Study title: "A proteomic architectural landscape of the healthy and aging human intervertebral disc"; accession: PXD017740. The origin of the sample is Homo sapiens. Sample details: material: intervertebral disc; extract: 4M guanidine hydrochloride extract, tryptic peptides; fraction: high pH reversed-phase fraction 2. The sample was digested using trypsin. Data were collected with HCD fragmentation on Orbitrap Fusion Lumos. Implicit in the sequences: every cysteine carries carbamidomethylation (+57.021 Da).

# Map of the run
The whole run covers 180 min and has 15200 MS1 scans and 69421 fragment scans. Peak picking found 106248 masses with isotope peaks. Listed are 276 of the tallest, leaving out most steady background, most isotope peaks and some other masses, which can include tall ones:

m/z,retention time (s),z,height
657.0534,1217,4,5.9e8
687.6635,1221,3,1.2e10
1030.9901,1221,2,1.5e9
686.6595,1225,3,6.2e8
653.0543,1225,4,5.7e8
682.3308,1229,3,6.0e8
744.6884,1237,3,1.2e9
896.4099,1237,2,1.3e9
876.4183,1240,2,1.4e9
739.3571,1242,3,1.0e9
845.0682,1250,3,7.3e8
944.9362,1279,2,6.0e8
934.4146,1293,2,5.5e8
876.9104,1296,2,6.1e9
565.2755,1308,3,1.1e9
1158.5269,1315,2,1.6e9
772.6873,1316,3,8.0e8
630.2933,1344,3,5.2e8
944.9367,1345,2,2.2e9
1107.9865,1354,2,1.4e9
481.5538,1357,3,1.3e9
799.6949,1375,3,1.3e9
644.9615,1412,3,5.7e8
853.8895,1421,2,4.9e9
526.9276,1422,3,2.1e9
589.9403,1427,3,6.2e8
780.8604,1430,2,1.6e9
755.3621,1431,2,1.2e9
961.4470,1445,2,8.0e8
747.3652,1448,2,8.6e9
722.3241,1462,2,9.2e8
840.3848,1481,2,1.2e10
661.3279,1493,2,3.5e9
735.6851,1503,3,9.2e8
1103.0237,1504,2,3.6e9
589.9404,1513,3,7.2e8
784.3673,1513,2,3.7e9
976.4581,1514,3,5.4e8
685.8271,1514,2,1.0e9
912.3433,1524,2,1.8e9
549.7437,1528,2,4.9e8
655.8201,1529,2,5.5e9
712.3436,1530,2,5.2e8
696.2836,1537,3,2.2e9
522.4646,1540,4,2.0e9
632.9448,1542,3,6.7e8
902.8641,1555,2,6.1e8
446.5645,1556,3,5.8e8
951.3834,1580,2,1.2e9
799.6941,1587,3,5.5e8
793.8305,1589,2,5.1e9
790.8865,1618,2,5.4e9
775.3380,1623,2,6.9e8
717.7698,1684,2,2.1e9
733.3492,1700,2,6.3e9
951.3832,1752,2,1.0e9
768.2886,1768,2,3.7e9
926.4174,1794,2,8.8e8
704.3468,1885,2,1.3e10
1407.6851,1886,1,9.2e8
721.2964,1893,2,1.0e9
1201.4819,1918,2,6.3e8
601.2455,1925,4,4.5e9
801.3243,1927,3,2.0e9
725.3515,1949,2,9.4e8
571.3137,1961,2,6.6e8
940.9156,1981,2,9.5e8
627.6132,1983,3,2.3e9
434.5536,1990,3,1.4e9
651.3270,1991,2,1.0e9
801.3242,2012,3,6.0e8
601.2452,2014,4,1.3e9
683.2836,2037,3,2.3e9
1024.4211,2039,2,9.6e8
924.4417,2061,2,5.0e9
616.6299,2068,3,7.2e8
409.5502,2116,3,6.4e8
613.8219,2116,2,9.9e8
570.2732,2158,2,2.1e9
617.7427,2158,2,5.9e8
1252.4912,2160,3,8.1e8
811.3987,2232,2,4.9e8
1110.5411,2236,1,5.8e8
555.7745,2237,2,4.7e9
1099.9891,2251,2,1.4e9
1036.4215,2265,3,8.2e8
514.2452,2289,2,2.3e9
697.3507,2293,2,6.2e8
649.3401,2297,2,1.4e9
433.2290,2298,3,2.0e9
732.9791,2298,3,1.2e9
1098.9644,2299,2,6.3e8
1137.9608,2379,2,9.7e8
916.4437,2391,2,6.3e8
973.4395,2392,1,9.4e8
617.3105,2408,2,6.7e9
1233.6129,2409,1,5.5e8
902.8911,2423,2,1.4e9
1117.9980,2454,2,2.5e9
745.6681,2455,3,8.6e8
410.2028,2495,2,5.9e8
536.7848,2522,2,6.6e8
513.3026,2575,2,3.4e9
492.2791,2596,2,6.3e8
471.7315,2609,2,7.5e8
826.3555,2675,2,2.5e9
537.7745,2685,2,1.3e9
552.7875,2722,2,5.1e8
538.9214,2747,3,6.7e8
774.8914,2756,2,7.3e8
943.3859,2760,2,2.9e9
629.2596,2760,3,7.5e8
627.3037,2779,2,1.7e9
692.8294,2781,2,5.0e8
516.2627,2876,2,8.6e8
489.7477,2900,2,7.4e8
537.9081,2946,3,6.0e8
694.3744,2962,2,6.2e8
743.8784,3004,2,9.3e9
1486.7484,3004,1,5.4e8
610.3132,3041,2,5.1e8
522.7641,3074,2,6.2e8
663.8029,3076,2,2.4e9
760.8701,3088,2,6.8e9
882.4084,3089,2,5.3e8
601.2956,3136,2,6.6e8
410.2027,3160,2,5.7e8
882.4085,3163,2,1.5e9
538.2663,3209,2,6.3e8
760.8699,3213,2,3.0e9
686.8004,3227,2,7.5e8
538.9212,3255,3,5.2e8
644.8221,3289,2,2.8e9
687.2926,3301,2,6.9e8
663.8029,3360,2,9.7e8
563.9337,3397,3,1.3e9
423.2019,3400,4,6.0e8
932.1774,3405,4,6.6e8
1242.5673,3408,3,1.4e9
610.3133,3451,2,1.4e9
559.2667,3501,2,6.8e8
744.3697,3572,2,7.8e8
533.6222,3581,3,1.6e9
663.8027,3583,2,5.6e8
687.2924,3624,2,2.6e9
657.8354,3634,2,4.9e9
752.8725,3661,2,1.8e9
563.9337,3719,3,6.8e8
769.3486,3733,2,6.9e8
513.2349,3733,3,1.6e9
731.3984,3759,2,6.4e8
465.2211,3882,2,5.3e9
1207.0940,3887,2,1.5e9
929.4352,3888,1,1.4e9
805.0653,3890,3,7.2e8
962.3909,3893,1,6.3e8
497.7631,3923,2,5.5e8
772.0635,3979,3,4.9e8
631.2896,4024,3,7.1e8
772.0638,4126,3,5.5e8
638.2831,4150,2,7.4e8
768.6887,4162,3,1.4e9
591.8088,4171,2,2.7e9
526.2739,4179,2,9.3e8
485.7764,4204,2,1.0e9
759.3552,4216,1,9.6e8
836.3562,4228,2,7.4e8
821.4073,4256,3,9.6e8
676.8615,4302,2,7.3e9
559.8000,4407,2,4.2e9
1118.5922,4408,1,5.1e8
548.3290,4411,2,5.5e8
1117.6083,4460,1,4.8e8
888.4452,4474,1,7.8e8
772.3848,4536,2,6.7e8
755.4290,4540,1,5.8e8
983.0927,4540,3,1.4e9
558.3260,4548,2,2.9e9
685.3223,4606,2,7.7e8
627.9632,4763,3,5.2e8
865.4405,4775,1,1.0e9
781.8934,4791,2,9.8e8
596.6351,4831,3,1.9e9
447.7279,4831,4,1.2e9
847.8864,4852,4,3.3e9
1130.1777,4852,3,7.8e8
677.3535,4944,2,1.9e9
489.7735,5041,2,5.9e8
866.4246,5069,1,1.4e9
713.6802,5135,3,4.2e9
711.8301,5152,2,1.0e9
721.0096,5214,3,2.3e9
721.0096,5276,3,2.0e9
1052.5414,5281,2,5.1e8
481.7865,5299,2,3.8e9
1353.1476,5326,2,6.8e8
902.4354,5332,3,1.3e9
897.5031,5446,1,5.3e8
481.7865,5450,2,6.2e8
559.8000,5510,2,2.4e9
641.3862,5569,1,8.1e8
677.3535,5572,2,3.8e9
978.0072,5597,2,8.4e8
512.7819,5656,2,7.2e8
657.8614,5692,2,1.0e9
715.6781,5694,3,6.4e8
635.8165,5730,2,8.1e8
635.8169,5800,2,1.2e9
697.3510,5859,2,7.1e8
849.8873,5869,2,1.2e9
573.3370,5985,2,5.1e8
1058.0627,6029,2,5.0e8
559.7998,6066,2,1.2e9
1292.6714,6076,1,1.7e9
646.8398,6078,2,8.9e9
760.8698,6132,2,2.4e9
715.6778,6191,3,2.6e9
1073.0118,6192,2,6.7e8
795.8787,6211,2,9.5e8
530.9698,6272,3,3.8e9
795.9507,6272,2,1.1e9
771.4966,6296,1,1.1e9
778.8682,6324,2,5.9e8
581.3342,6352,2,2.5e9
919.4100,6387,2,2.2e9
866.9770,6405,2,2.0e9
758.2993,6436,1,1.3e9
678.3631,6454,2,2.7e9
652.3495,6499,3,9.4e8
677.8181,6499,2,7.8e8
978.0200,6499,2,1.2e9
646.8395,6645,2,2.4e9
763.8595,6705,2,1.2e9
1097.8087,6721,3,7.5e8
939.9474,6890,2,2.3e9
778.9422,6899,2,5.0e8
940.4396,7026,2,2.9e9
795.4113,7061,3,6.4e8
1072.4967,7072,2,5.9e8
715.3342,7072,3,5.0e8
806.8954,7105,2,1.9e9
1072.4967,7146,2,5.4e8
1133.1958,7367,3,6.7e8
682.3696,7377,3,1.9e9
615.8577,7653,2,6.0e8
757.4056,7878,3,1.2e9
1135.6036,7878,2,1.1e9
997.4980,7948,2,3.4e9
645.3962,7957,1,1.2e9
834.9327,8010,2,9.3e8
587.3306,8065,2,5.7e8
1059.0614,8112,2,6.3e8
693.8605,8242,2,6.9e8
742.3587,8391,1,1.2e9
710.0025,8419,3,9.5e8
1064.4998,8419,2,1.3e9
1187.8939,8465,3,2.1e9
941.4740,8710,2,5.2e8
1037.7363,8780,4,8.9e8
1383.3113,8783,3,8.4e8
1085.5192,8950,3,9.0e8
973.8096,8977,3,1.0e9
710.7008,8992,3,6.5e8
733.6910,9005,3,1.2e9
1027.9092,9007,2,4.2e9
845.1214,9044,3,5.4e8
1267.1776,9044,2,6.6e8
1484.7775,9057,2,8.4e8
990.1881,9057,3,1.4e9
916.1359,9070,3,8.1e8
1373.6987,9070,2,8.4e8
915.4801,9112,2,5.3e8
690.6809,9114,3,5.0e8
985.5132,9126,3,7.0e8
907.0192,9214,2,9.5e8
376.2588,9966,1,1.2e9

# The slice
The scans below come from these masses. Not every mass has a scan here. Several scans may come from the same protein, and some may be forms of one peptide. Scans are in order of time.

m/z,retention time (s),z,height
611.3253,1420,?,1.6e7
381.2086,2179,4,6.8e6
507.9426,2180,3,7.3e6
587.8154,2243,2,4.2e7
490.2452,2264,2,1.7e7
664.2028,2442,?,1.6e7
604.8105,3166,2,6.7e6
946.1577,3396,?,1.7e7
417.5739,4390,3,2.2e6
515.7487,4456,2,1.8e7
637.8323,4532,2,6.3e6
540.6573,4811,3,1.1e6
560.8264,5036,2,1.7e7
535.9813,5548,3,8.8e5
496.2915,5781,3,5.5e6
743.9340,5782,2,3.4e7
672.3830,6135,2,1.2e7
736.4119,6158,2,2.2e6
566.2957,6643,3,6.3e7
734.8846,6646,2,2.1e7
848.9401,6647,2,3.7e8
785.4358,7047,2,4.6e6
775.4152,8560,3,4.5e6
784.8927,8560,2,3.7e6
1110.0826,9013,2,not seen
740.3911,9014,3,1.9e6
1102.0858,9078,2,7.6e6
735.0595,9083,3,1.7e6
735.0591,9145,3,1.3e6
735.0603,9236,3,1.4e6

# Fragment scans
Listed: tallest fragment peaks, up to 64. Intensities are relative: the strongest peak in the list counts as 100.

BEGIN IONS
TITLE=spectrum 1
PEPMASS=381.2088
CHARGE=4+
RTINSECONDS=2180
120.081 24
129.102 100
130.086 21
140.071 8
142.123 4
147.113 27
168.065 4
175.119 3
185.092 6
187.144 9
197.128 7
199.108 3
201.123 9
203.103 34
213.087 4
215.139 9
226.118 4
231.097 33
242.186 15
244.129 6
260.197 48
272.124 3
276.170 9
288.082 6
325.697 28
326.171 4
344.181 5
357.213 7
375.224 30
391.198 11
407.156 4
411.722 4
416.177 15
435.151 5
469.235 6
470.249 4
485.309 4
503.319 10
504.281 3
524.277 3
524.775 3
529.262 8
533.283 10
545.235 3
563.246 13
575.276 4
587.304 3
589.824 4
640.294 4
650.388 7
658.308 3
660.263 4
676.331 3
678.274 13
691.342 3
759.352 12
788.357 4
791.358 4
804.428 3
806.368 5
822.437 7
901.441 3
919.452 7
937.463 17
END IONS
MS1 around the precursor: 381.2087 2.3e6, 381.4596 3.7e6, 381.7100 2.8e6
Candidates:
1. ITEIKDGDFKN[Deamidated]LK | 99%
From: Decorin (DCN, P07585)
Marked peaks:
* 147.113 = y1
* 260.197 = y2
* 375.224 = y3
* 503.319 = y4
* 650.388 = y5
* 325.697 = y5(2+)
* 822.437 = y7
* 411.722 = y7(2+)
* 937.463 = y8
* 469.235 = y8(2+)
* 533.283 = y9(2+)
* 589.824 = y10(2+)
* 470.249 = y12(3+)
* 215.139 = b2
* 344.181 = b3
* 129.102 = y1-H2O
* 130.086 = y1-NH3
* 242.186 = y2-H2O
* 357.213 = y3-H2O
* 485.309 = y4-H2O
* 804.428 = y7-H2O
* 919.452 = y8-H2O
* 524.277 = y9-H2O(2+)
* 524.775 = y9-NH3(2+)
* 197.128 = b2-H2O
* 326.171 = b3-H2O
* 187.144 = a2
* 203.103 = int TE-CO
* 213.087 = int TE-H2O
* 231.097 = int TE
* 244.129 = int KD
* 276.170 = int FK
* 288.082 = int DGD
* 391.198 = int DFK
* 416.177 = int KDGD
* 435.151 = int DGDF
* 504.281 = int FKN[Deamidated]L
* 120.081 = imm(F)

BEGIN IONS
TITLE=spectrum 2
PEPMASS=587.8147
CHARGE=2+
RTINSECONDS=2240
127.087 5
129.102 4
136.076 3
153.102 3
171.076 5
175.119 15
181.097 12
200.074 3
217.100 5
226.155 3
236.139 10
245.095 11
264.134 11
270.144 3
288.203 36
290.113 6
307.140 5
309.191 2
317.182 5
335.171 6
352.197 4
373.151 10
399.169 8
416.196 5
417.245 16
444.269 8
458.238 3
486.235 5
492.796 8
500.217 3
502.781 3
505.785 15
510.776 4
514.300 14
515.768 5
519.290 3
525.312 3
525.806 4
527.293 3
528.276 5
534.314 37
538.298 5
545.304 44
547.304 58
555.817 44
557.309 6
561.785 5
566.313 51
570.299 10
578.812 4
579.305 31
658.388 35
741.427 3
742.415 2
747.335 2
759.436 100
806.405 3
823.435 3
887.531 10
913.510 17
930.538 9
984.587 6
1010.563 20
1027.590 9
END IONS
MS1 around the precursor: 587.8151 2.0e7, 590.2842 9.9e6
Candidates:
1. M[Oxidation]PK[Carbamyl]TLQELR | 90%
From: Decorin (DCN, P07585)
Marked peaks:
* 175.119 = y1
* 288.203 = y2
* 417.245 = y3
* 545.304 = y4
* 658.388 = y5
* 759.436 = y6
* 930.538 = y7
* 1027.590 = y8
* 514.300 = y8(2+)
* 245.095 = b2
* 416.196 = b3
* 527.293 = y4-H2O
* 528.276 = y4-NH3
* 741.427 = y6-H2O
* 742.415 = y6-NH3
* 913.510 = y7-NH3
* 1010.563 = y8-NH3
* 505.785 = y8-NH3(2+)
* 181.097 = b2-CH4SO
* 352.197 = b3-CH4SO
* 399.169 = b3-NH3
* 500.217 = b4-NH3
* 823.435 = b7-CH4SO
* 217.100 = a2
* 555.817 = precursor-CH4SO(2+)
* 578.812 = precursor-H2O(2+)
* 579.305 = precursor-NH3(2+)

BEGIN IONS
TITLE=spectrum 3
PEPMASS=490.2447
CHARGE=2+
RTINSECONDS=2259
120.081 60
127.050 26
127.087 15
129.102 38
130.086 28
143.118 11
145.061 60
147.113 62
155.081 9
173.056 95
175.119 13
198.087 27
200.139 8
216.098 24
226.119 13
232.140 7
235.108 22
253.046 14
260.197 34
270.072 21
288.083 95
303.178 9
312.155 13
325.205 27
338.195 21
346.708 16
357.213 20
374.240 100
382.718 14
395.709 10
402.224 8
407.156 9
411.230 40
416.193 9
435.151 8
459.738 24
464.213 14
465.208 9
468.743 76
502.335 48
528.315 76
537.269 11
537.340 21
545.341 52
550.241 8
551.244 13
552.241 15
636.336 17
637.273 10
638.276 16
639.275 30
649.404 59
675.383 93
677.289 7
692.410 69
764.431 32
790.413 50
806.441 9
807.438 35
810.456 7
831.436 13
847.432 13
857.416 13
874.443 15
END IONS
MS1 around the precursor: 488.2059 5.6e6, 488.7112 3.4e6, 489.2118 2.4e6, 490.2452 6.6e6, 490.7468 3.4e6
Candidates:
1. DGDFK[Carbamyl]NLK | 90%
From: Decorin (DCN, P07585)
Marked peaks:
* 147.113 = y1
* 260.197 = y2
* 374.240 = y3
* 545.341 = y4
* 692.410 = y5
* 346.708 = y5(2+)
* 807.438 = y6
* 173.056 = b2
* 288.083 = b3
* 435.151 = b4
* 129.102 = y1-H2O
* 130.086 = y1-NH3
* 357.213 = y3-NH3
* 528.315 = y4-NH3
* 675.383 = y5-NH3
* 338.195 = y5-NH3(2+)
* 790.413 = y6-NH3
* 395.709 = y6-NH3(2+)
* 847.432 = y7-NH3
* 270.072 = b3-H2O
* 145.061 = a2
* 407.156 = a4
* 120.081 = imm(F)

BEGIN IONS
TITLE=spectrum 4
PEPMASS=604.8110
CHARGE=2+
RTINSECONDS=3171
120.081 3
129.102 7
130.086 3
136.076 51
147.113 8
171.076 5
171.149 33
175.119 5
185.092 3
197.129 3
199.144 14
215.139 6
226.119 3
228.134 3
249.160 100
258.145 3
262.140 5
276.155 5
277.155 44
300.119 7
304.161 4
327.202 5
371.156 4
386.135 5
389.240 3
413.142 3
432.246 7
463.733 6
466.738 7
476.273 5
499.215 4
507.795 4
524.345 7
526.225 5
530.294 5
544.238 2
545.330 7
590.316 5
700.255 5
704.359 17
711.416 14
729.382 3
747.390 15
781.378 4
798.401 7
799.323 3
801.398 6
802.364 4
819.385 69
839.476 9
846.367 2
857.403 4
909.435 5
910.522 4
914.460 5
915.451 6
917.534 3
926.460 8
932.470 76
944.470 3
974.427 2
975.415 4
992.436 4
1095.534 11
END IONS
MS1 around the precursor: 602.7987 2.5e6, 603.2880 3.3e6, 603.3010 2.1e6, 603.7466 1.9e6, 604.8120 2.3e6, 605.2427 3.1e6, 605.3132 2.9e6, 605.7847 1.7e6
Candidates:
1. ITEIK[Carbamyl]DGDFK | 25%
From: Decorin (DCN, P07585), if the peptide is right
Marked peaks:
* 147.113 = y1
* 1095.534 = y9
* 215.139 = b2
* 915.451 = b8
* 129.102 = y1-H2O
* 130.086 = y1-NH3
* 277.155 = y2-NH3
* 197.129 = b2-H2O
* 120.081 = imm(F)

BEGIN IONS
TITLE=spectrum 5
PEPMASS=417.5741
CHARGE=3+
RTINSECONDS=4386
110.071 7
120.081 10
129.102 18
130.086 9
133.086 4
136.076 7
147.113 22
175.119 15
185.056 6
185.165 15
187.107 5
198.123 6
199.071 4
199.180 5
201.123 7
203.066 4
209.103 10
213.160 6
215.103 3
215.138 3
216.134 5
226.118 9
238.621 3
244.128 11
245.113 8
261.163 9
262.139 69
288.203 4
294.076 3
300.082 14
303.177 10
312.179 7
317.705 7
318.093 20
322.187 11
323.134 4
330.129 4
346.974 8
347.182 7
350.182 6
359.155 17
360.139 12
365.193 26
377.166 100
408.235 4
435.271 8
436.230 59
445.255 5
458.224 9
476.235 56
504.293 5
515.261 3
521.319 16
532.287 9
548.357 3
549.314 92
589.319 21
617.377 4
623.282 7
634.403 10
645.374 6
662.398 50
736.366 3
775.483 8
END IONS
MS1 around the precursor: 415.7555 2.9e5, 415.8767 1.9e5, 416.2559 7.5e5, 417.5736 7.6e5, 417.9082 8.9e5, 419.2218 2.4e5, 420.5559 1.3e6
Candidates:
1. NLHALILVN[Deamidated]N[Deamidated]K | 99%
From: Decorin (DCN, P07585)
Marked peaks:
* 147.113 = y1
* 262.139 = y2
* 377.166 = y3
* 476.235 = y4
* 238.621 = y4(2+)
* 589.319 = y5
* 365.193 = b3
* 436.230 = b4
* 549.314 = b5
* 662.398 = b6
* 775.483 = b7
* 129.102 = y1-H2O
* 130.086 = y1-NH3
* 244.128 = y2-H2O
* 245.113 = y2-NH3
* 359.155 = y3-H2O
* 360.139 = y3-NH3
* 458.224 = y4-H2O
* 347.182 = b3-H2O
* 532.287 = b5-NH3
* 645.374 = b6-NH3
* 408.235 = a4
* 521.319 = a5
* 634.403 = a6
* 185.165 = int LV-CO
* 187.107 = int VN[Deamidated]-CO
* 209.103 = int HA
* 213.160 = int LV
* 215.103 = int VN[Deamidated]
* 322.187 = int LHA
* 330.129 = int VN[Deamidated]N[Deamidated]
* 435.271 = int LHAL
* 110.071 = imm(H)

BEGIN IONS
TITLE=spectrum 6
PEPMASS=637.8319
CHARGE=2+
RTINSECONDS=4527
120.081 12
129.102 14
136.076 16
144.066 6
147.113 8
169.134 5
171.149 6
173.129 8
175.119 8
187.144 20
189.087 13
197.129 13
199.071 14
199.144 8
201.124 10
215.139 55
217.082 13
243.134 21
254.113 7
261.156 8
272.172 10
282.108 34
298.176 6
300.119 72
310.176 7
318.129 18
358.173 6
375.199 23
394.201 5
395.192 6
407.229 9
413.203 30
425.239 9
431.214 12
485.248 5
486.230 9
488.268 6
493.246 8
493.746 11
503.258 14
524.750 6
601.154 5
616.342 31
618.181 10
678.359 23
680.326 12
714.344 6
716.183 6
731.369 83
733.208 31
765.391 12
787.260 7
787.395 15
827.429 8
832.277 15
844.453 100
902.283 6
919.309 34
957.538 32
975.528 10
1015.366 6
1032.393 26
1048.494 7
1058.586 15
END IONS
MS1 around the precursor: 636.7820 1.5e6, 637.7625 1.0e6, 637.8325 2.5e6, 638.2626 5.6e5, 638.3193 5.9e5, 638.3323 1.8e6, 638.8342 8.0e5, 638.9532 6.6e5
Candidates:
1. DTTLLDLQNNK | 99%
From: Decorin (DCN, P07585)
Marked peaks:
* 147.113 = y1
* 261.156 = y2
* 375.199 = y3
* 503.258 = y4
* 616.342 = y5
* 731.369 = y6
* 844.453 = y7
* 957.538 = y8
* 1058.586 = y9
* 217.082 = b2
* 318.129 = b3
* 431.214 = b4
* 129.102 = y1-H2O
* 358.173 = y3-NH3
* 485.248 = y4-H2O
* 486.230 = y4-NH3
* 714.344 = y6-NH3
* 827.429 = y7-NH3
* 199.071 = b2-H2O
* 300.119 = b3-H2O
* 413.203 = b4-H2O
* 189.087 = a2
* 187.144 = int TL-CO
* 197.129 = int TL-H2O
* 215.139 = int TL

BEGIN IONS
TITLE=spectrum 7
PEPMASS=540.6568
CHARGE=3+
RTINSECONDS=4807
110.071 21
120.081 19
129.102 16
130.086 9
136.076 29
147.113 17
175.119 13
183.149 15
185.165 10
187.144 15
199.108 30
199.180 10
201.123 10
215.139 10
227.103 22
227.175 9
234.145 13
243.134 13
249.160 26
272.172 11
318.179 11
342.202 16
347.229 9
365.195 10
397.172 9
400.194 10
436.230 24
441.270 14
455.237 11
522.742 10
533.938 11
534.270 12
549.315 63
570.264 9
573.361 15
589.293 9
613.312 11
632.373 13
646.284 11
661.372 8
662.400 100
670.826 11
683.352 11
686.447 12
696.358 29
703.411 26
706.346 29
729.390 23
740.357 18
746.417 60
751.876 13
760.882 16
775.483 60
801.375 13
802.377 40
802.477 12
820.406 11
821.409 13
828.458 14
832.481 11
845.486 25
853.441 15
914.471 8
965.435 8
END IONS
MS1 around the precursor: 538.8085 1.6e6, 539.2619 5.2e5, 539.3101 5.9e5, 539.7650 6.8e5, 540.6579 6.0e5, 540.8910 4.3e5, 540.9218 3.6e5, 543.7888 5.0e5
Compared with scan 5, the neutral mass is about 369.25 Da heavier. Shared peaks include scan 5's b3, b4, b5, b6, b7 and y1. Shifted by that mass: scan 5's y3 to 746.417 (y6 here), y4 to 845.486 (y7 here).
Candidates:
1. NLHALILVNNK[Carbamyl]ISK | 90%
From: Decorin (DCN, P07585)
Marked peaks:
* 147.113 = y1
* 234.145 = y2
* 347.229 = y3
* 632.373 = y5
* 746.417 = y6
* 845.486 = y7
* 365.195 = b3
* 436.230 = b4
* 549.315 = b5
* 662.400 = b6
* 775.483 = b7
* 129.102 = y1-H2O
* 130.086 = y1-NH3
* 729.390 = y6-NH3
* 828.458 = y7-NH3
* 400.194 = int NNK[Carbamyl]
* 110.071 = imm(H)

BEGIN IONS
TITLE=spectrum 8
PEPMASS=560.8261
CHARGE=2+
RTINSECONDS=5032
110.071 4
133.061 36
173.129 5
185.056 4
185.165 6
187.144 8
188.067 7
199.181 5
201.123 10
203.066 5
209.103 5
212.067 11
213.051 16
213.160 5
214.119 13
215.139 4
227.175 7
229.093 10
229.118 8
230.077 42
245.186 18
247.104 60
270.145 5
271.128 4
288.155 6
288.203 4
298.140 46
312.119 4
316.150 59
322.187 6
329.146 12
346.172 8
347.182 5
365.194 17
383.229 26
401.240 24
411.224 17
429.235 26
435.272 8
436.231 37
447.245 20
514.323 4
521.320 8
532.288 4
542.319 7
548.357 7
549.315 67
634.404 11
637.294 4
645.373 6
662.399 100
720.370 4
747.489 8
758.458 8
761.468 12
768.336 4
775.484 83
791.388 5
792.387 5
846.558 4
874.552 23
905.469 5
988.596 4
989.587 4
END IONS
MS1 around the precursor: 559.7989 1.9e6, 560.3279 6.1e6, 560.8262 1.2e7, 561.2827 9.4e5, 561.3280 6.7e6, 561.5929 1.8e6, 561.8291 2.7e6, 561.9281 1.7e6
Compared with scan 5, this peptide measures about 130.06 Da lighter. Shared peaks include that scan's b3, b4, b5, b6 and b7. Shifted by that mass: that scan's y3 to 247.104 (y2 here), y4 to 346.172 (y3 here).
Candidates:
1. NLHALILVNN | 99%
From: Decorin (DCN, P07585)
Marked peaks:
* 133.061 = y1
* 247.104 = y2
* 346.172 = y3
* 365.194 = b3
* 436.231 = b4
* 549.315 = b5
* 662.399 = b6
* 775.484 = b7
* 874.552 = b8
* 988.596 = b9
* 229.093 = y2-H2O
* 230.077 = y2-NH3
* 329.146 = y3-NH3
* 989.587 = y9-NH3
* 347.182 = b3-H2O
* 532.288 = b5-NH3
* 645.373 = b6-NH3
* 758.458 = b7-NH3
* 521.320 = a5
* 634.404 = a6
* 747.489 = a7
* 846.558 = a8
* 185.165 = int LV-CO
* 199.181 = int LI-CO
* 209.103 = int HA
* 213.160 = int LV
* 214.119 = int VN
* 227.175 = int LI
* 322.187 = int LHA
* 435.272 = int LHAL
* 110.071 = imm(H)

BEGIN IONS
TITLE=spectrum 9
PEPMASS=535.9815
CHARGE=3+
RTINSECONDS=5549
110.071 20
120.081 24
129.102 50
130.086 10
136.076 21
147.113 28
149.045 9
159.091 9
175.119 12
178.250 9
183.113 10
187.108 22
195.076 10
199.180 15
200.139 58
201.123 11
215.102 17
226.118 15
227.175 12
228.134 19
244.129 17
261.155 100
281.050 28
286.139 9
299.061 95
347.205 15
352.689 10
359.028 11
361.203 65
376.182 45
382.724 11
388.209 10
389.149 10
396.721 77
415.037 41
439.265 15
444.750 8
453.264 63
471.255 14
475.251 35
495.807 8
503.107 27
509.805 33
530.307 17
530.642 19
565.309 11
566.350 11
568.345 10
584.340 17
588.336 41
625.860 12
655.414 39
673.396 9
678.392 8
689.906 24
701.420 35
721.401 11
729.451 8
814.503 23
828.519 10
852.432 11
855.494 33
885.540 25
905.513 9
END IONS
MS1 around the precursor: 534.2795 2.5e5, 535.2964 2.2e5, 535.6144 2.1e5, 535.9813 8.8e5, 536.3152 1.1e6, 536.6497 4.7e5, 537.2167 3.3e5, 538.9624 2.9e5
Candidates:
1. NLKN[Deamidated]LHALILVN[Deamidated]NK | 99%
From: Decorin (DCN, P07585)
Marked peaks:
* 147.113 = y1
* 261.155 = y2
* 376.182 = y3
* 475.251 = y4
* 588.336 = y5
* 701.420 = y6
* 814.503 = y7
* 885.540 = y8
* 568.345 = y10(2+)
* 625.860 = y11(2+)
* 689.906 = y12(2+)
* 228.134 = b2
* 471.255 = b4
* 584.340 = b5
* 721.401 = b6
* 361.203 = b6(2+)
* 396.721 = b7(2+)
* 905.513 = b8
* 453.264 = b8(2+)
* 509.805 = b9(2+)
* 566.350 = b10(2+)
* 673.396 = b12(2+)
* 129.102 = y1-H2O
* 130.086 = y1-NH3
* 244.129 = y2-NH3
* 352.689 = b6-NH3(2+)
* 388.209 = b7-NH3(2+)
* 444.750 = b8-NH3(2+)
* 200.139 = a2
* 530.307 = precursor-NH3(3+)
* 187.108 = int VN[Deamidated]-CO
* 199.180 = int LI-CO
* 215.102 = int VN[Deamidated]
* 227.175 = int LI
* 110.071 = imm(H)
* 530.642 = precursor-NH3(3+)+i

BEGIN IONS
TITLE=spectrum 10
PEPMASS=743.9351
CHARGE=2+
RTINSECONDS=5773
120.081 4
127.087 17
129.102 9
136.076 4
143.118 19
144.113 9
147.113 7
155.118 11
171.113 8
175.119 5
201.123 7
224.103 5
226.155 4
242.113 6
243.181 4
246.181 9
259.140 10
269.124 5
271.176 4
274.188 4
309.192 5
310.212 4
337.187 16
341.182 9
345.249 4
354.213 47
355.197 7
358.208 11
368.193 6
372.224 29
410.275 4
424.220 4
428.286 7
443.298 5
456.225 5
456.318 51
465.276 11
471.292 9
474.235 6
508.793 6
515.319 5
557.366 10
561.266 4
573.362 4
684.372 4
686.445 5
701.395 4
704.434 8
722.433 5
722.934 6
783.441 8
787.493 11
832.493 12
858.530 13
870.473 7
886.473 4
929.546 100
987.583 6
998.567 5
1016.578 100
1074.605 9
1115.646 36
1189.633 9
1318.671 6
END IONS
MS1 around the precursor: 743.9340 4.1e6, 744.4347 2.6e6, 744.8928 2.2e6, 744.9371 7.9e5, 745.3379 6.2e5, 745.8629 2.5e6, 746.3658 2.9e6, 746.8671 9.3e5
Candidates:
1. ISK[Carbamyl]VSPGAFTPLVK | 90%
From: Decorin (DCN, P07585)
Marked peaks:
* 147.113 = y1
* 246.181 = y2
* 456.318 = y4
* 557.366 = y5
* 704.434 = y6
* 832.493 = y8
* 929.546 = y9
* 465.276 = y9(2+)
* 1016.578 = y10
* 508.793 = y10(2+)
* 1115.646 = y11
* 201.123 = b2
* 372.224 = b3
* 471.292 = b4
* 783.441 = b8
* 129.102 = y1-H2O
* 998.567 = y10-H2O
* 354.213 = b3-H2O
* 355.197 = b3-NH3
* 443.298 = a4
* 224.103 = int SPG-H2O
* 242.113 = int SPG
* 243.181 = int K[Carbamyl]V-CO
* 259.140 = int SK[Carbamyl]
* 271.176 = int K[Carbamyl]V
* 310.212 = int PLV
* 341.182 = int VSPG
* 358.208 = int SK[Carbamyl]V
* 474.235 = int PGAFT
* 120.081 = imm(F)

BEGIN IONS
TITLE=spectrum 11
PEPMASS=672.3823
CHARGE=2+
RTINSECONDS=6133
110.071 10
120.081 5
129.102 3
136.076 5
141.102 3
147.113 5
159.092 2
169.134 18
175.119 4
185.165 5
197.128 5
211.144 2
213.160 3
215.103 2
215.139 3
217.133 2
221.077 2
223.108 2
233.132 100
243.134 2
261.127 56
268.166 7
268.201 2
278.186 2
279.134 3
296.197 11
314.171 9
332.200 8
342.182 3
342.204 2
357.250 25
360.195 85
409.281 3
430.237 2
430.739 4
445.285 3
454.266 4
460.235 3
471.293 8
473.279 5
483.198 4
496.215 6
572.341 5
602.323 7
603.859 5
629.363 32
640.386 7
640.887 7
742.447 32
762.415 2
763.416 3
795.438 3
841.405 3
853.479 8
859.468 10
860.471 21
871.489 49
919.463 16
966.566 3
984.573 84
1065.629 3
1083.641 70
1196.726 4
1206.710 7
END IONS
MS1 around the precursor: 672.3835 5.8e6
Candidates:
1. M[Oxidation]IVIELGTNPLK | 99%
From: Decorin (DCN, P07585)
Marked peaks:
* 147.113 = y1
* 357.250 = y3
* 471.293 = y4
* 572.341 = y5
* 629.363 = y6
* 742.447 = y7
* 871.489 = y8
* 984.573 = y9
* 1083.641 = y10
* 1196.726 = y11
* 261.127 = b2
* 360.195 = b3
* 473.279 = b4
* 602.323 = b5
* 129.102 = y1-H2O
* 454.266 = y4-NH3
* 853.479 = y8-H2O
* 966.566 = y9-H2O
* 1065.629 = y10-H2O
* 197.128 = b2-CH4SO
* 296.197 = b3-CH4SO
* 342.182 = b3-H2O
* 409.281 = b4-CH4SO
* 233.132 = a2
* 332.200 = a3
* 445.285 = a4
* 640.386 = precursor-CH4SO(2+)
* 185.165 = int IV-CO
* 211.144 = int PL
* 213.160 = int IV
* 215.139 = int IE-CO
* 243.134 = int IE
* 342.204 = int VIE
* 640.887 = precursor-CH4SO(2+)+i

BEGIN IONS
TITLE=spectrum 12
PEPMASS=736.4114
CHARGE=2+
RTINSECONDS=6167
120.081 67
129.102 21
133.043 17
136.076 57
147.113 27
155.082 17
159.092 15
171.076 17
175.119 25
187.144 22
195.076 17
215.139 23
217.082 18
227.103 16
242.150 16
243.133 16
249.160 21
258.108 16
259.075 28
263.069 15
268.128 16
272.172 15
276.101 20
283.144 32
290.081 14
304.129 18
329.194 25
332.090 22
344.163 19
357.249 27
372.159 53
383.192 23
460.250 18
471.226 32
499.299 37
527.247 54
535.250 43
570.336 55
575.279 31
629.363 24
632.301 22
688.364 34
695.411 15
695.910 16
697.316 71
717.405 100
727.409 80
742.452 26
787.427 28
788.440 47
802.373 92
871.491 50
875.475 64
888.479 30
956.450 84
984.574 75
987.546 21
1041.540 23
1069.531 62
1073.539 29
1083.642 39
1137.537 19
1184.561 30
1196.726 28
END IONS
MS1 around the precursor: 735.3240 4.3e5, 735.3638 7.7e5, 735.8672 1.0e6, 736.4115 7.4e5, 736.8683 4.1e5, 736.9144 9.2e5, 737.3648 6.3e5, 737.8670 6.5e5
Relative to scan 11, this peptide measures about 128.06 Da heavier. Recurring here: that scan's y1, y3, y6, y7, y8, y9, y10 and y11.
Candidates:
1. QM[Oxidation]IVIELGTNPLK | 99%
From: Decorin (DCN, P07585)
Marked peaks:
* 147.113 = y1
* 357.249 = y3
* 629.363 = y6
* 742.452 = y7
* 871.491 = y8
* 984.574 = y9
* 1083.642 = y10
* 1196.726 = y11
* 276.101 = b2
* 129.102 = y1-H2O
* 259.075 = b2-NH3
* 372.159 = b3-NH3
* 471.226 = b4-NH3
* 727.409 = precursor-H2O(2+)

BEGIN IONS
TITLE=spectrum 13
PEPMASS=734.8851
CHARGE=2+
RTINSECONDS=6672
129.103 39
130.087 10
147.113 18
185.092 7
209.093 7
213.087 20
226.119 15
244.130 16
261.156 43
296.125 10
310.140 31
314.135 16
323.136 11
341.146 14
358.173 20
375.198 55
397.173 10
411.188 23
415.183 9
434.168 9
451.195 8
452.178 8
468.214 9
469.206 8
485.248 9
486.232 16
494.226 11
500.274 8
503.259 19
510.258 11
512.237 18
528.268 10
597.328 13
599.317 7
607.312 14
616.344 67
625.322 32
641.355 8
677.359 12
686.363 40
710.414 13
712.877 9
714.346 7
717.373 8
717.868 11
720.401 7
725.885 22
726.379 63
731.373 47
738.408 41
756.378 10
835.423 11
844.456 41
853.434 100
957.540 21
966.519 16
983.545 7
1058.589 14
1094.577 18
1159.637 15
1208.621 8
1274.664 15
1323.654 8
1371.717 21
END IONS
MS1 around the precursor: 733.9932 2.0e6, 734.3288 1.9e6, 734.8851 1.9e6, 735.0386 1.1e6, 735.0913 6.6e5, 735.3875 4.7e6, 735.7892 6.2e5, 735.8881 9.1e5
Compared with scan 6, the neutral mass is about 194.11 Da heavier. The peaks in common include scan 6's y2, y3, y4, y5, y6, y7, y8 and y9. Shifted by that mass: that scan's b2 to 411.188 (b4 here), b3 to 512.237 (b5 here), b4 to 625.322 (b6 here).
Candidates:
1. PPDTTLLDLQNNK | 99%
From: Decorin (DCN, P07585)
Marked peaks:
* 147.113 = y1
* 261.156 = y2
* 375.198 = y3
* 503.259 = y4
* 616.344 = y5
* 731.373 = y6
* 844.456 = y7
* 957.540 = y8
* 1058.589 = y9
* 1159.637 = y10
* 1274.664 = y11
* 1371.717 = y12
* 686.363 = y12(2+)
* 310.140 = b3
* 411.188 = b4
* 512.237 = b5
* 625.322 = b6
* 738.408 = b7
* 853.434 = b8
* 966.519 = b9
* 1094.577 = b10
* 1208.621 = b11
* 129.103 = y1-H2O
* 130.087 = y1-NH3
* 244.130 = y2-NH3
* 358.173 = y3-NH3
* 485.248 = y4-H2O
* 486.232 = y4-NH3
* 599.317 = y5-NH3
* 714.346 = y6-NH3
* 677.359 = y12-H2O(2+)
* 494.226 = b5-H2O
* 607.312 = b6-H2O
* 720.401 = b7-H2O
* 835.423 = b8-H2O
* 597.328 = a6
* 710.414 = a7
* 725.885 = precursor-H2O(2+)
* 726.379 = precursor-NH3(2+)
* 185.092 = int PD-CO
* 213.087 = int PD
* 296.125 = int PDT-H2O
* 314.135 = int PDT
* 415.183 = int PDTT
* 528.268 = int PDTTL
* 641.355 = int PDTTLL

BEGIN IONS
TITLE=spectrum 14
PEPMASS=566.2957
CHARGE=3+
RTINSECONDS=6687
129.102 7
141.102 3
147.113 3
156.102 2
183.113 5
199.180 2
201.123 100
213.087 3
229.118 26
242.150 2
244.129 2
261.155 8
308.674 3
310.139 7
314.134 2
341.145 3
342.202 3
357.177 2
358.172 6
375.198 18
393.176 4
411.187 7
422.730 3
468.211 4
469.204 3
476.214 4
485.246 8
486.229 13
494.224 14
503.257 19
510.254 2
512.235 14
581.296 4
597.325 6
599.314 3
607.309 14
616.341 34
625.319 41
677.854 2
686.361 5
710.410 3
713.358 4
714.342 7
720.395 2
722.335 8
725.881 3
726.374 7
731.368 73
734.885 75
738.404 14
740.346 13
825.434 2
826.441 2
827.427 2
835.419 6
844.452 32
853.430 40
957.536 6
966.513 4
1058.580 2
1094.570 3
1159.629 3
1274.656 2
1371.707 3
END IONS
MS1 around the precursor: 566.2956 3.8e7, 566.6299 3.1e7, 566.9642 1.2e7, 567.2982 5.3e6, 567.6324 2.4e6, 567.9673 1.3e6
Against scan 13, this peptide measures about 228.11 Da heavier. The peaks in common include that scan's y6, y7, y8, y9, y10, y11, y12 and y12(2+). Shifted by that mass: that scan's b5 to 740.346 (b7 here), b6 to 853.430 (b8 here), b7 to 966.513 (b9 here).
Candidates:
1. DLPPDTTLLDLQNNK | 99%
From: Decorin (DCN, P07585)
Marked peaks:
* 147.113 = y1
* 261.155 = y2
* 375.198 = y3
* 503.257 = y4
* 616.341 = y5
* 308.674 = y5(2+)
* 731.368 = y6
* 844.452 = y7
* 422.730 = y7(2+)
* 957.536 = y8
* 1058.580 = y9
* 1159.629 = y10
* 1274.656 = y11
* 1371.707 = y12
* 686.361 = y12(2+)
* 734.885 = y13(2+)
* 229.118 = b2
* 740.346 = b7
* 853.430 = b8
* 966.513 = b9
* 129.102 = y1-H2O
* 244.129 = y2-NH3
* 358.172 = y3-NH3
* 485.246 = y4-H2O
* 486.229 = y4-NH3
* 599.314 = y5-NH3
* 713.358 = y6-H2O
* 714.342 = y6-NH3
* 826.441 = y7-H2O
* 827.427 = y7-NH3
* 725.881 = y13-H2O(2+)
* 726.374 = y13-NH3(2+)
* 722.335 = b7-H2O
* 835.419 = b8-H2O
* 201.123 = a2
* 825.434 = a8
* 213.087 = int PD
* 242.150 = int LQ
* 310.139 = int PPD
* 314.134 = int PDT
* 342.202 = int LLD
* 357.177 = int DLQ
* 411.187 = int PPDT
* 512.235 = int PPDTT
* 625.319 = int PPDTTL

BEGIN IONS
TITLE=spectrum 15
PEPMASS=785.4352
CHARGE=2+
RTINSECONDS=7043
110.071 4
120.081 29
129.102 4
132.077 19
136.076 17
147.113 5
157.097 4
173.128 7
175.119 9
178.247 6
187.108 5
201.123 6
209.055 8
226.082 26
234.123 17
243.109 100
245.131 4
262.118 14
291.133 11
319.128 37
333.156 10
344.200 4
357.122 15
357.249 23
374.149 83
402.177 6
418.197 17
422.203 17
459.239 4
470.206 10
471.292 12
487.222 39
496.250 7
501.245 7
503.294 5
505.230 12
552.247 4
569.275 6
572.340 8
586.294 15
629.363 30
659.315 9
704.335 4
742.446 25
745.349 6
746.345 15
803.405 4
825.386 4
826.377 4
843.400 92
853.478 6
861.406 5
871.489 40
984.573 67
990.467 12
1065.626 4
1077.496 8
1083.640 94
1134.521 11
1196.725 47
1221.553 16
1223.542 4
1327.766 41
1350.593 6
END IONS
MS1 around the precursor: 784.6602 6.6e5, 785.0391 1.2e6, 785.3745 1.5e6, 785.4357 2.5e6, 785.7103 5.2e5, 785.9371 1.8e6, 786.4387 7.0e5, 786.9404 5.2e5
Against scan 12, this peptide measures about 98.05 Da heavier. Recurring here: scan 12's y1, y3, y6, y7, y8, y9, y10 and y11. Moved by the same mass: that scan's b2 to 374.149 (b3 here).
Candidates:
1. NQMIVIELGTNPLK | 99%
From: Decorin (DCN, P07585)
Marked peaks:
* 147.113 = y1
* 357.249 = y3
* 471.292 = y4
* 572.340 = y5
* 629.363 = y6
* 742.446 = y7
* 871.489 = y8
* 984.573 = y9
* 1083.640 = y10
* 1196.725 = y11
* 1327.766 = y12
* 243.109 = b2
* 374.149 = b3
* 129.102 = y1-H2O
* 853.478 = y8-H2O
* 1065.626 = y10-H2O
* 226.082 = b2-NH3
* 357.122 = b3-NH3
* 470.206 = b4-NH3
* 569.275 = b5-NH3
* 245.131 = int MI
* 344.200 = int MIV

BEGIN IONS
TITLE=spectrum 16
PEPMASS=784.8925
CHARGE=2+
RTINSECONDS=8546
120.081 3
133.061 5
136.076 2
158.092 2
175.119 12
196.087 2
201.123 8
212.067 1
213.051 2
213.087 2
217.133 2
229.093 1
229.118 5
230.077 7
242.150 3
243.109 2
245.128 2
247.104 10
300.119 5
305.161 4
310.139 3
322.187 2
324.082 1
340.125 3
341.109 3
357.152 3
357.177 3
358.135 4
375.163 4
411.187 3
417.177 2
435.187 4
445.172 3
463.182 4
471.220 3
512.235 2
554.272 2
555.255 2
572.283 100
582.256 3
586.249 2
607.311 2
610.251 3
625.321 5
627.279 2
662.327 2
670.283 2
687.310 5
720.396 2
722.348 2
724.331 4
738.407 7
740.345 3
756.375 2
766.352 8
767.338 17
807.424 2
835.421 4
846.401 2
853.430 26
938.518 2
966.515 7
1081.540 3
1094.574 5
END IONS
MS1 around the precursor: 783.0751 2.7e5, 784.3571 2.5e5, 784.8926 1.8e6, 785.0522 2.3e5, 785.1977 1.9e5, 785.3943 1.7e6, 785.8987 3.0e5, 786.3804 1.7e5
Compared with scan 14, the neutral mass is about 128.09 Da lighter. The peaks in common include scan 14's b2, b7, b8 and b9. Shifted by that mass: that scan's y2 to 133.061 (y1 here), y3 to 247.104 (y2 here), y4 to 375.163 (y3 here).
Candidates:
1. DLPPDTTLLDLQNN | 99%
From: Decorin (DCN, P07585)
Marked peaks:
* 133.061 = y1
* 247.104 = y2
* 375.163 = y3
* 229.118 = b2
* 740.345 = b7
* 853.430 = b8
* 966.515 = b9
* 1081.540 = b10
* 229.093 = y2-H2O
* 230.077 = y2-NH3
* 357.152 = y3-H2O
* 358.135 = y3-NH3
* 471.220 = y4-NH3
* 586.249 = y5-NH3
* 835.421 = b8-H2O
* 201.123 = a2
* 938.518 = a9
* 310.139 = int PPD
* 357.177 = int DLQ
* 411.187 = int PPDT
* 512.235 = int PPDTT
* 625.321 = int PPDTTL

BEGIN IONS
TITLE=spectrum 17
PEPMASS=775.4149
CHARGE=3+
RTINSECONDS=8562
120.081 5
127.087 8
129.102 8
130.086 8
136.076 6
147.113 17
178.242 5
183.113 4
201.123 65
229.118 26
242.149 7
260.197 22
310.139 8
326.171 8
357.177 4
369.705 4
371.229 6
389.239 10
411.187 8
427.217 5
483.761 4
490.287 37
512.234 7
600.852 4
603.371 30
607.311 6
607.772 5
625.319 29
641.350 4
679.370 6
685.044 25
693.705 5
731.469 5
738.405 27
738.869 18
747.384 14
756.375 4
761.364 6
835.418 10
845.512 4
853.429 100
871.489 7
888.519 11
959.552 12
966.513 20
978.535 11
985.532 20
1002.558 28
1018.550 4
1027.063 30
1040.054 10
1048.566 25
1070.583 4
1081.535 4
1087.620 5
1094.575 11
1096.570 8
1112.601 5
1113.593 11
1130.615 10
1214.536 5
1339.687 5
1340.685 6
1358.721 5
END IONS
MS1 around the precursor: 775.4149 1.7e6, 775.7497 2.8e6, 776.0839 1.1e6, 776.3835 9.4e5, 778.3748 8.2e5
Relative to scan 14, this peptide measures about 627.36 Da heavier. Recurring here: scan 14's b2, b8, b9 and y1. Moved by the same mass, divided by the ion's charge: scan 14's y2 to 888.519 (y7 here), y3 to 1002.558 (y8 here), y4 to 1130.615 (y9 here), y6 to 1358.721 (y11 here), y13(2+) to 1048.566 (y18(2+) here).
Candidates:
1. DLPPDTTLLDLQNNK[Carbamyl]ITEIK | 90%
From: Decorin (DCN, P07585)
Marked peaks:
* 147.113 = y1
* 260.197 = y2
* 389.239 = y3
* 490.287 = y4
* 603.371 = y5
* 888.519 = y7
* 1002.558 = y8
* 1130.615 = y9
* 1358.721 = y11
* 1048.566 = y18(2+)
* 229.118 = b2
* 326.171 = b3
* 853.429 = b8
* 966.513 = b9
* 1081.535 = b10
* 129.102 = y1-H2O
* 130.086 = y1-NH3
* 371.229 = y3-H2O
* 871.489 = y7-NH3
* 985.532 = y8-NH3
* 1112.601 = y9-H2O
* 1113.593 = y9-NH3
* 1040.054 = y18-NH3(2+)
* 835.418 = b8-H2O
* 201.123 = a2
* 242.149 = int LQ
* 310.139 = int PPD
* 357.177 = int DLQ
* 411.187 = int PPDT
* 512.234 = int PPDTT
* 625.319 = int PPDTTL
* 641.350 = int PDTTLL

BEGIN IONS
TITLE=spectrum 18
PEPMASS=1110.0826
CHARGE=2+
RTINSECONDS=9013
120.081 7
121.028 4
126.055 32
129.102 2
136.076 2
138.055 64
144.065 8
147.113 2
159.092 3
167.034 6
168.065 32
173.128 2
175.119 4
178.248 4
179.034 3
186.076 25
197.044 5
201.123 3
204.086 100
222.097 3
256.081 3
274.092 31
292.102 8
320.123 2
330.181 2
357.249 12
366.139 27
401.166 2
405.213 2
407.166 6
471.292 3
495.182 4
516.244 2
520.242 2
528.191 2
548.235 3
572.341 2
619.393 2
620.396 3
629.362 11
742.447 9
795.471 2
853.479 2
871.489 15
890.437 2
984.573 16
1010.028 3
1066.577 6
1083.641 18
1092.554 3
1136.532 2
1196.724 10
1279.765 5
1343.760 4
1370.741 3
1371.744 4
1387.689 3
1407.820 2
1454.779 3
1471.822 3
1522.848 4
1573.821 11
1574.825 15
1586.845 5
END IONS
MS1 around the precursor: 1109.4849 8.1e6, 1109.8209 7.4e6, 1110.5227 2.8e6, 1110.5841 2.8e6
Compared with scan 12, the neutral mass is about 747.34 Da heavier. Shared peaks include that scan's y1, y3, y6, y7, y8, y9, y10 and y11.
Candidates:
1. VTFN[Deamidated]GLN[Deamidated]QM[Oxidation]IVIELGTNPLK | 95%
From: Decorin (DCN, P07585)
Marked peaks:
* 147.113 = y1
* 357.249 = y3
* 471.292 = y4
* 572.341 = y5
* 629.362 = y6
* 742.447 = y7
* 871.489 = y8
* 984.573 = y9
* 1083.641 = y10
* 1196.724 = y11
* 1343.760 = y12
* 1471.822 = y13
* 1586.845 = y14
* 1010.028 = y18(2+)
* 201.123 = b2
* 520.242 = b5
* 1136.532 = b10
* 129.102 = y1-H2O
* 853.479 = y8-H2O
* 1279.765 = y12-CH4SO
* 1407.820 = y13-CH4SO
* 1522.848 = y14-CH4SO
* 330.181 = b3-H2O
* 173.128 = a2
* 320.123 = int FN[Deamidated]G
* 401.166 = int N[Deamidated]GLN[Deamidated]
* 120.081 = imm(F)

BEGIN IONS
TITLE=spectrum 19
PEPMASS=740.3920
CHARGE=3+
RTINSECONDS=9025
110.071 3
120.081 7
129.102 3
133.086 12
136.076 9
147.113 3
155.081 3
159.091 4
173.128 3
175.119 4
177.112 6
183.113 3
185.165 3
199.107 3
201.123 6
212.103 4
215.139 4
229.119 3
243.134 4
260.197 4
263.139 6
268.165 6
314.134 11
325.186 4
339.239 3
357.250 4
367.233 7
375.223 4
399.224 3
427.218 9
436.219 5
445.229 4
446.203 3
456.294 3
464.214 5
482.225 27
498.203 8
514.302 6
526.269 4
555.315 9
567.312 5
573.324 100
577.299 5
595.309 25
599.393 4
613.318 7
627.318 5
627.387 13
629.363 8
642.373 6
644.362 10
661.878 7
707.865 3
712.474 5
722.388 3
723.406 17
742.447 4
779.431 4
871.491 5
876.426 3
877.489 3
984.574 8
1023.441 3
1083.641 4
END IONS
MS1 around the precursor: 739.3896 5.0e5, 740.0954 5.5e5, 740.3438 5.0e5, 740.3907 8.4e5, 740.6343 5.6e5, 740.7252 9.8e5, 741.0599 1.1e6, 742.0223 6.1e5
Same neutral mass as scan 18, at another charge and at about the same time. Recurring here: scan 18's b2, y1, y3, y6, y7, y8, y9 and y10.
Candidates:
1. VTFN[Deamidated]GLN[Deamidated]QM[Oxidation]IVIELGTNPLK | 60%
2. VTFN[Deamidated]GLNQ[Deamidated]M[Oxidation]IVIELGTNPLK | 30%
From: Decorin (DCN, P07585)
Marked peaks for the first candidate:
* 147.113 = y1
* 260.197 = y2
* 357.250 = y3
* 629.363 = y6
* 742.447 = y7
* 871.491 = y8
* 984.574 = y9
* 1083.641 = y10
* 201.123 = b2
* 1023.441 = b9
* 129.102 = y1-H2O
* 339.239 = y3-H2O
* 555.315 = y5-NH3
* 183.113 = b2-H2O
* 173.128 = a2
* 120.081 = imm(F)

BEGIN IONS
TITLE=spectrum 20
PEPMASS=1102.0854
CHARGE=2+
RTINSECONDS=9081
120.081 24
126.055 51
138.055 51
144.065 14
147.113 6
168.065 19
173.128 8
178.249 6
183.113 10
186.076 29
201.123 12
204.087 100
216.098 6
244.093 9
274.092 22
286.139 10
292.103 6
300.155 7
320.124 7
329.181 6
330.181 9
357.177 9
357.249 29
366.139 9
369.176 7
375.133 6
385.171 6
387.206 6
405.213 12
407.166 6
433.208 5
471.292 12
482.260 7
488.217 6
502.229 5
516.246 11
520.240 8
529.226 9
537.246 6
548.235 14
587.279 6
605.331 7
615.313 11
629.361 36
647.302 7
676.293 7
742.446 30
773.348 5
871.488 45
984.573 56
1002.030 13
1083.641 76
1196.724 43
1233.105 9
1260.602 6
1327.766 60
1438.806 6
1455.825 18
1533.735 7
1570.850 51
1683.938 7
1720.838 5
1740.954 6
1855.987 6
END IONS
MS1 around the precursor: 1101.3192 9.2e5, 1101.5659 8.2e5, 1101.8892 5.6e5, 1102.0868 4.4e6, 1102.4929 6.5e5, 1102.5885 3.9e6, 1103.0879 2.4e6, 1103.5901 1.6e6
Against scan 18, this peptide measures about 15.99 Da lighter. The peaks in common include scan 18's y3, y4, y6, y7, y8, y9, y10 and y11. Moved by the same mass, divided by the ion's charge: that scan's y12 to 1327.766, y13 to 1455.825, y14 to 1570.850, y18(2+) to 1002.030.
Candidates:
1. VTFN[Deamidated]GLN[Deamidated]QMIVIELGTNPLK | 98%
From: Decorin (DCN, P07585)
Marked peaks:
* 147.113 = y1
* 357.249 = y3
* 471.292 = y4
* 629.361 = y6
* 742.446 = y7
* 871.488 = y8
* 984.573 = y9
* 1083.641 = y10
* 1196.724 = y11
* 1327.766 = y12
* 1455.825 = y13
* 1570.850 = y14
* 1683.938 = y15
* 1740.954 = y16
* 1855.987 = y17
* 1002.030 = y18(2+)
* 201.123 = b2
* 520.240 = b5
* 1438.806 = y13-NH3
* 183.113 = b2-H2O
* 330.181 = b3-H2O
* 502.229 = b5-H2O
* 615.313 = b6-H2O
* 173.128 = a2
* 216.098 = int TN
* 244.093 = int N[Deamidated]Q
* 286.139 = int N[Deamidated]GL
* 300.155 = int ELG
* 320.124 = int FN[Deamidated]G
* 357.177 = int LN[Deamidated]Q
* 375.133 = int N[Deamidated]QM
* 433.208 = int FN[Deamidated]GL
* 488.217 = int LN[Deamidated]QM
* 120.081 = imm(F)

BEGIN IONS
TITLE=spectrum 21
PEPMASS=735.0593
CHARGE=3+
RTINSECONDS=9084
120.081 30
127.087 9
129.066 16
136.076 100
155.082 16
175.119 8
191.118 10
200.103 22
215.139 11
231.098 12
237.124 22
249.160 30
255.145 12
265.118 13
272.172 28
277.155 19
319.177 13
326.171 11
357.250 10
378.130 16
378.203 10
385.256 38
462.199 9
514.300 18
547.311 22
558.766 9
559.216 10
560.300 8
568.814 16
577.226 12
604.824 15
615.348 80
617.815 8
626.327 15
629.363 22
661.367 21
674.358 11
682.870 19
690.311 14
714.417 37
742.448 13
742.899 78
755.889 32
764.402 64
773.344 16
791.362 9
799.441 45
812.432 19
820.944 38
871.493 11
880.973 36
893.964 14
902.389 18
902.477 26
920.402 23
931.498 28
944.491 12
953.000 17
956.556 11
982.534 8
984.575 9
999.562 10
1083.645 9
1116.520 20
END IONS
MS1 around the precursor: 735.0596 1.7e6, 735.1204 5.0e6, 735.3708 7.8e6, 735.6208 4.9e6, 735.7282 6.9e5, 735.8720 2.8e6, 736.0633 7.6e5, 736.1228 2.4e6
Candidates:
1. VTFN[Deamidated]GLN[Deamidated]QMIVIELGTNPLK | 45%
2. VTFN[Deamidated]GLNQ[Deamidated]MIVIELGTNPLK | 20%
3. VTFNGLN[Deamidated]Q[Deamidated]MIVIELGTNPLK | 5%
From: Decorin (DCN, P07585), if the peptide is right
Marked peaks for the first candidate:
* 357.250 = y3
* 629.363 = y6
* 742.448 = y7
* 871.493 = y8
* 984.575 = y9
* 1083.645 = y10
* 120.081 = imm(F)

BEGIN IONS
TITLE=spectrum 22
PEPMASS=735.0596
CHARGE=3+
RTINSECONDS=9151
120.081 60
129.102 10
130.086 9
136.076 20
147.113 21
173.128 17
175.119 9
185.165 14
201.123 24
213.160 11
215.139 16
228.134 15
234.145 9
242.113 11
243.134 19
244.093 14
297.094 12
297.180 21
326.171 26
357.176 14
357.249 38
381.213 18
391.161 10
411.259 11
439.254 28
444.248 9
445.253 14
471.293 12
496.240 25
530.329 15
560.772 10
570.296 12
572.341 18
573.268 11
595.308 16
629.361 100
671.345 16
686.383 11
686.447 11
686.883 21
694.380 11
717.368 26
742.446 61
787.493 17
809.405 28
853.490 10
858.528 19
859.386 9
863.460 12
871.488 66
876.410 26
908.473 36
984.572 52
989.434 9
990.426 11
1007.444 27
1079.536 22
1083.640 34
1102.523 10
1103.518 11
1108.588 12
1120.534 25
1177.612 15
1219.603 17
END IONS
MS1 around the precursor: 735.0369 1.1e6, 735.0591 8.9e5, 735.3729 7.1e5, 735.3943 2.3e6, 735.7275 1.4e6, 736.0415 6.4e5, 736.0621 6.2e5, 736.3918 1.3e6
The same neutral mass as scan 20, at another charge. Recurring here: scan 20's y1, y3, y4, y6, y7, y8, y9 and y10.
Candidates:
1. VTFN[Deamidated]GLN[Deamidated]QMIVIELGTNPLK | 65%
2. VTFN[Deamidated]GLNQ[Deamidated]MIVIELGTNPLK | 35%
From: Decorin (DCN, P07585)
Marked peaks for the first candidate:
* 147.113 = y1
* 357.249 = y3
* 471.293 = y4
* 572.341 = y5
* 629.361 = y6
* 742.446 = y7
* 871.488 = y8
* 984.572 = y9
* 1083.640 = y10
* 201.123 = b2
* 876.410 = b8
* 1007.444 = b9
* 1120.534 = b10
* 1219.603 = b11
* 129.102 = y1-H2O
* 130.086 = y1-NH3
* 859.386 = b8-NH3
* 989.434 = b9-H2O
* 990.426 = b9-NH3
* 1102.523 = b10-H2O
* 173.128 = a2
* 185.165 = int IV-CO
* 213.160 = int IV
* 215.139 = int IE-CO
* 243.134 = int IE
* 244.093 = int N[Deamidated]Q
* 357.176 = int LN[Deamidated]Q
* 120.081 = imm(F)
* 1103.518 = b10-H2O+i

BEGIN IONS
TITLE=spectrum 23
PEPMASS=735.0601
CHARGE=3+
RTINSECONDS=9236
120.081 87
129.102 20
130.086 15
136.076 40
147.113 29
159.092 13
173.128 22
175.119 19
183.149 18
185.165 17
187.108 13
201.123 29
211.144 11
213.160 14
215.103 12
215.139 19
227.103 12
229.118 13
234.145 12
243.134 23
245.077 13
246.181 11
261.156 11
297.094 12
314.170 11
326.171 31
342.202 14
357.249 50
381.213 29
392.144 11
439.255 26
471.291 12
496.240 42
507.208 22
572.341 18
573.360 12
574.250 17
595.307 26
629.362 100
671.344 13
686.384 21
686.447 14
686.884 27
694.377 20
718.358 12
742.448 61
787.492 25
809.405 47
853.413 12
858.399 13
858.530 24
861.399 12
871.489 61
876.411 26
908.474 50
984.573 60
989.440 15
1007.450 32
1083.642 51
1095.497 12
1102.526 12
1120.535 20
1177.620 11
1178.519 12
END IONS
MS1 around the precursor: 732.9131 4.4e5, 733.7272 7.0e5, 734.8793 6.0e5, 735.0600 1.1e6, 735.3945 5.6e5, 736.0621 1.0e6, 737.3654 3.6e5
The same neutral mass as scan 20, in a different charge state, but 3 min later. The peaks in common include that scan's y1, y3, y4, y6, y7, y8, y9 and y10.
Candidates:
1. VTFN[Deamidated]GLN[Deamidated]QMIVIELGTNPLK | 55%
2. VTFN[Deamidated]GLNQ[Deamidated]MIVIELGTNPLK | 30%
3. VTFNGLN[Deamidated]Q[Deamidated]MIVIELGTNPLK | 10%
From: Decorin (DCN, P07585)
Marked peaks for the first candidate:
* 147.113 = y1
* 357.249 = y3
* 471.291 = y4
* 572.341 = y5
* 629.362 = y6
* 742.448 = y7
* 871.489 = y8
* 984.573 = y9
* 1083.642 = y10
* 201.123 = b2
* 876.411 = b8
* 1007.450 = b9
* 1120.535 = b10
* 129.102 = y1-H2O
* 130.086 = y1-NH3
* 858.399 = b8-H2O
* 989.440 = b9-H2O
* 1102.526 = b10-H2O
* 173.128 = a2
* 183.149 = int PL-CO
* 185.165 = int IV-CO
* 211.144 = int PL
* 213.160 = int IV
* 215.139 = int IE-CO
* 229.118 = int LN[Deamidated]
* 243.134 = int IE
* 342.202 = int VIE
* 120.081 = imm(F)

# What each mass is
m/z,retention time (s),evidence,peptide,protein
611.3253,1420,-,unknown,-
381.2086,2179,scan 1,ITEIKDGDFKN[Deamidated]LK,DCN
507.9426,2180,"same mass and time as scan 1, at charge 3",ITEIKDGDFKN[Deamidated]LK,DCN
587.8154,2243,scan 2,M[Oxidation]PK[Carbamyl]TLQELR,DCN
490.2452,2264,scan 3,DGDFK[Carbamyl]NLK,DCN
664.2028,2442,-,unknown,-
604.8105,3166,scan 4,ITEIK[Carbamyl]DGDFK (only a guess),"DCN, if the peptide is right"
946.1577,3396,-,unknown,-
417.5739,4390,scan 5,NLHALILVN[Deamidated]N[Deamidated]K,DCN
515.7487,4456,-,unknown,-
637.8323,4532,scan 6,DTTLLDLQNNK,DCN
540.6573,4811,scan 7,NLHALILVNNK[Carbamyl]ISK,DCN
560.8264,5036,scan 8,NLHALILVNN,DCN
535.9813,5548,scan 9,NLKN[Deamidated]LHALILVN[Deamidated]NK,DCN
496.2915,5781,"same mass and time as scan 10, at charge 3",ISK[Carbamyl]VSPGAFTPLVK,DCN
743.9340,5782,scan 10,ISK[Carbamyl]VSPGAFTPLVK,DCN
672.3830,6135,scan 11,M[Oxidation]IVIELGTNPLK,DCN
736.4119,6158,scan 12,QM[Oxidation]IVIELGTNPLK,DCN
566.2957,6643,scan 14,DLPPDTTLLDLQNNK,DCN
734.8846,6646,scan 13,PPDTTLLDLQNNK,DCN
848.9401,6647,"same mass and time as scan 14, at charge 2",DLPPDTTLLDLQNNK,DCN
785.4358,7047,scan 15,NQMIVIELGTNPLK,DCN
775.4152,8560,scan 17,DLPPDTTLLDLQNNK[Carbamyl]ITEIK,DCN
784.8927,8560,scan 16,DLPPDTTLLDLQNN,DCN
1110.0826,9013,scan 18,VTFN[Deamidated]GLN[Deamidated]QM[Oxidation]IVIELGTNPLK,DCN
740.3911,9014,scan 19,VTFN[Deamidated]GLN[Deamidated]QM[Oxidation]IVIELGTNPLK (site uncertain),DCN
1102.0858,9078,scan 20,VTFN[Deamidated]GLN[Deamidated]QMIVIELGTNPLK,DCN
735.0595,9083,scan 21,VTFN[Deamidated]GLN[Deamidated]QMIVIELGTNPLK (only a guess),"DCN, if the peptide is right"
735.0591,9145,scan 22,VTFN[Deamidated]GLN[Deamidated]QMIVIELGTNPLK (site uncertain),DCN
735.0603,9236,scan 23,VTFN[Deamidated]GLN[Deamidated]QMIVIELGTNPLK (site uncertain),DCN

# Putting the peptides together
- Scans 1, 2, 3, 5, 6, 7, 8, 9, 10, 11, 12, 13, 14, 15, 16, 17, 18, 19, 20, 22 and 23: 17 peptides of Decorin (DCN, P07585). These scans cover residues 78-130, 148-156 and 168-187 of its 359 residues. Scans 4 and 21 may belong here too.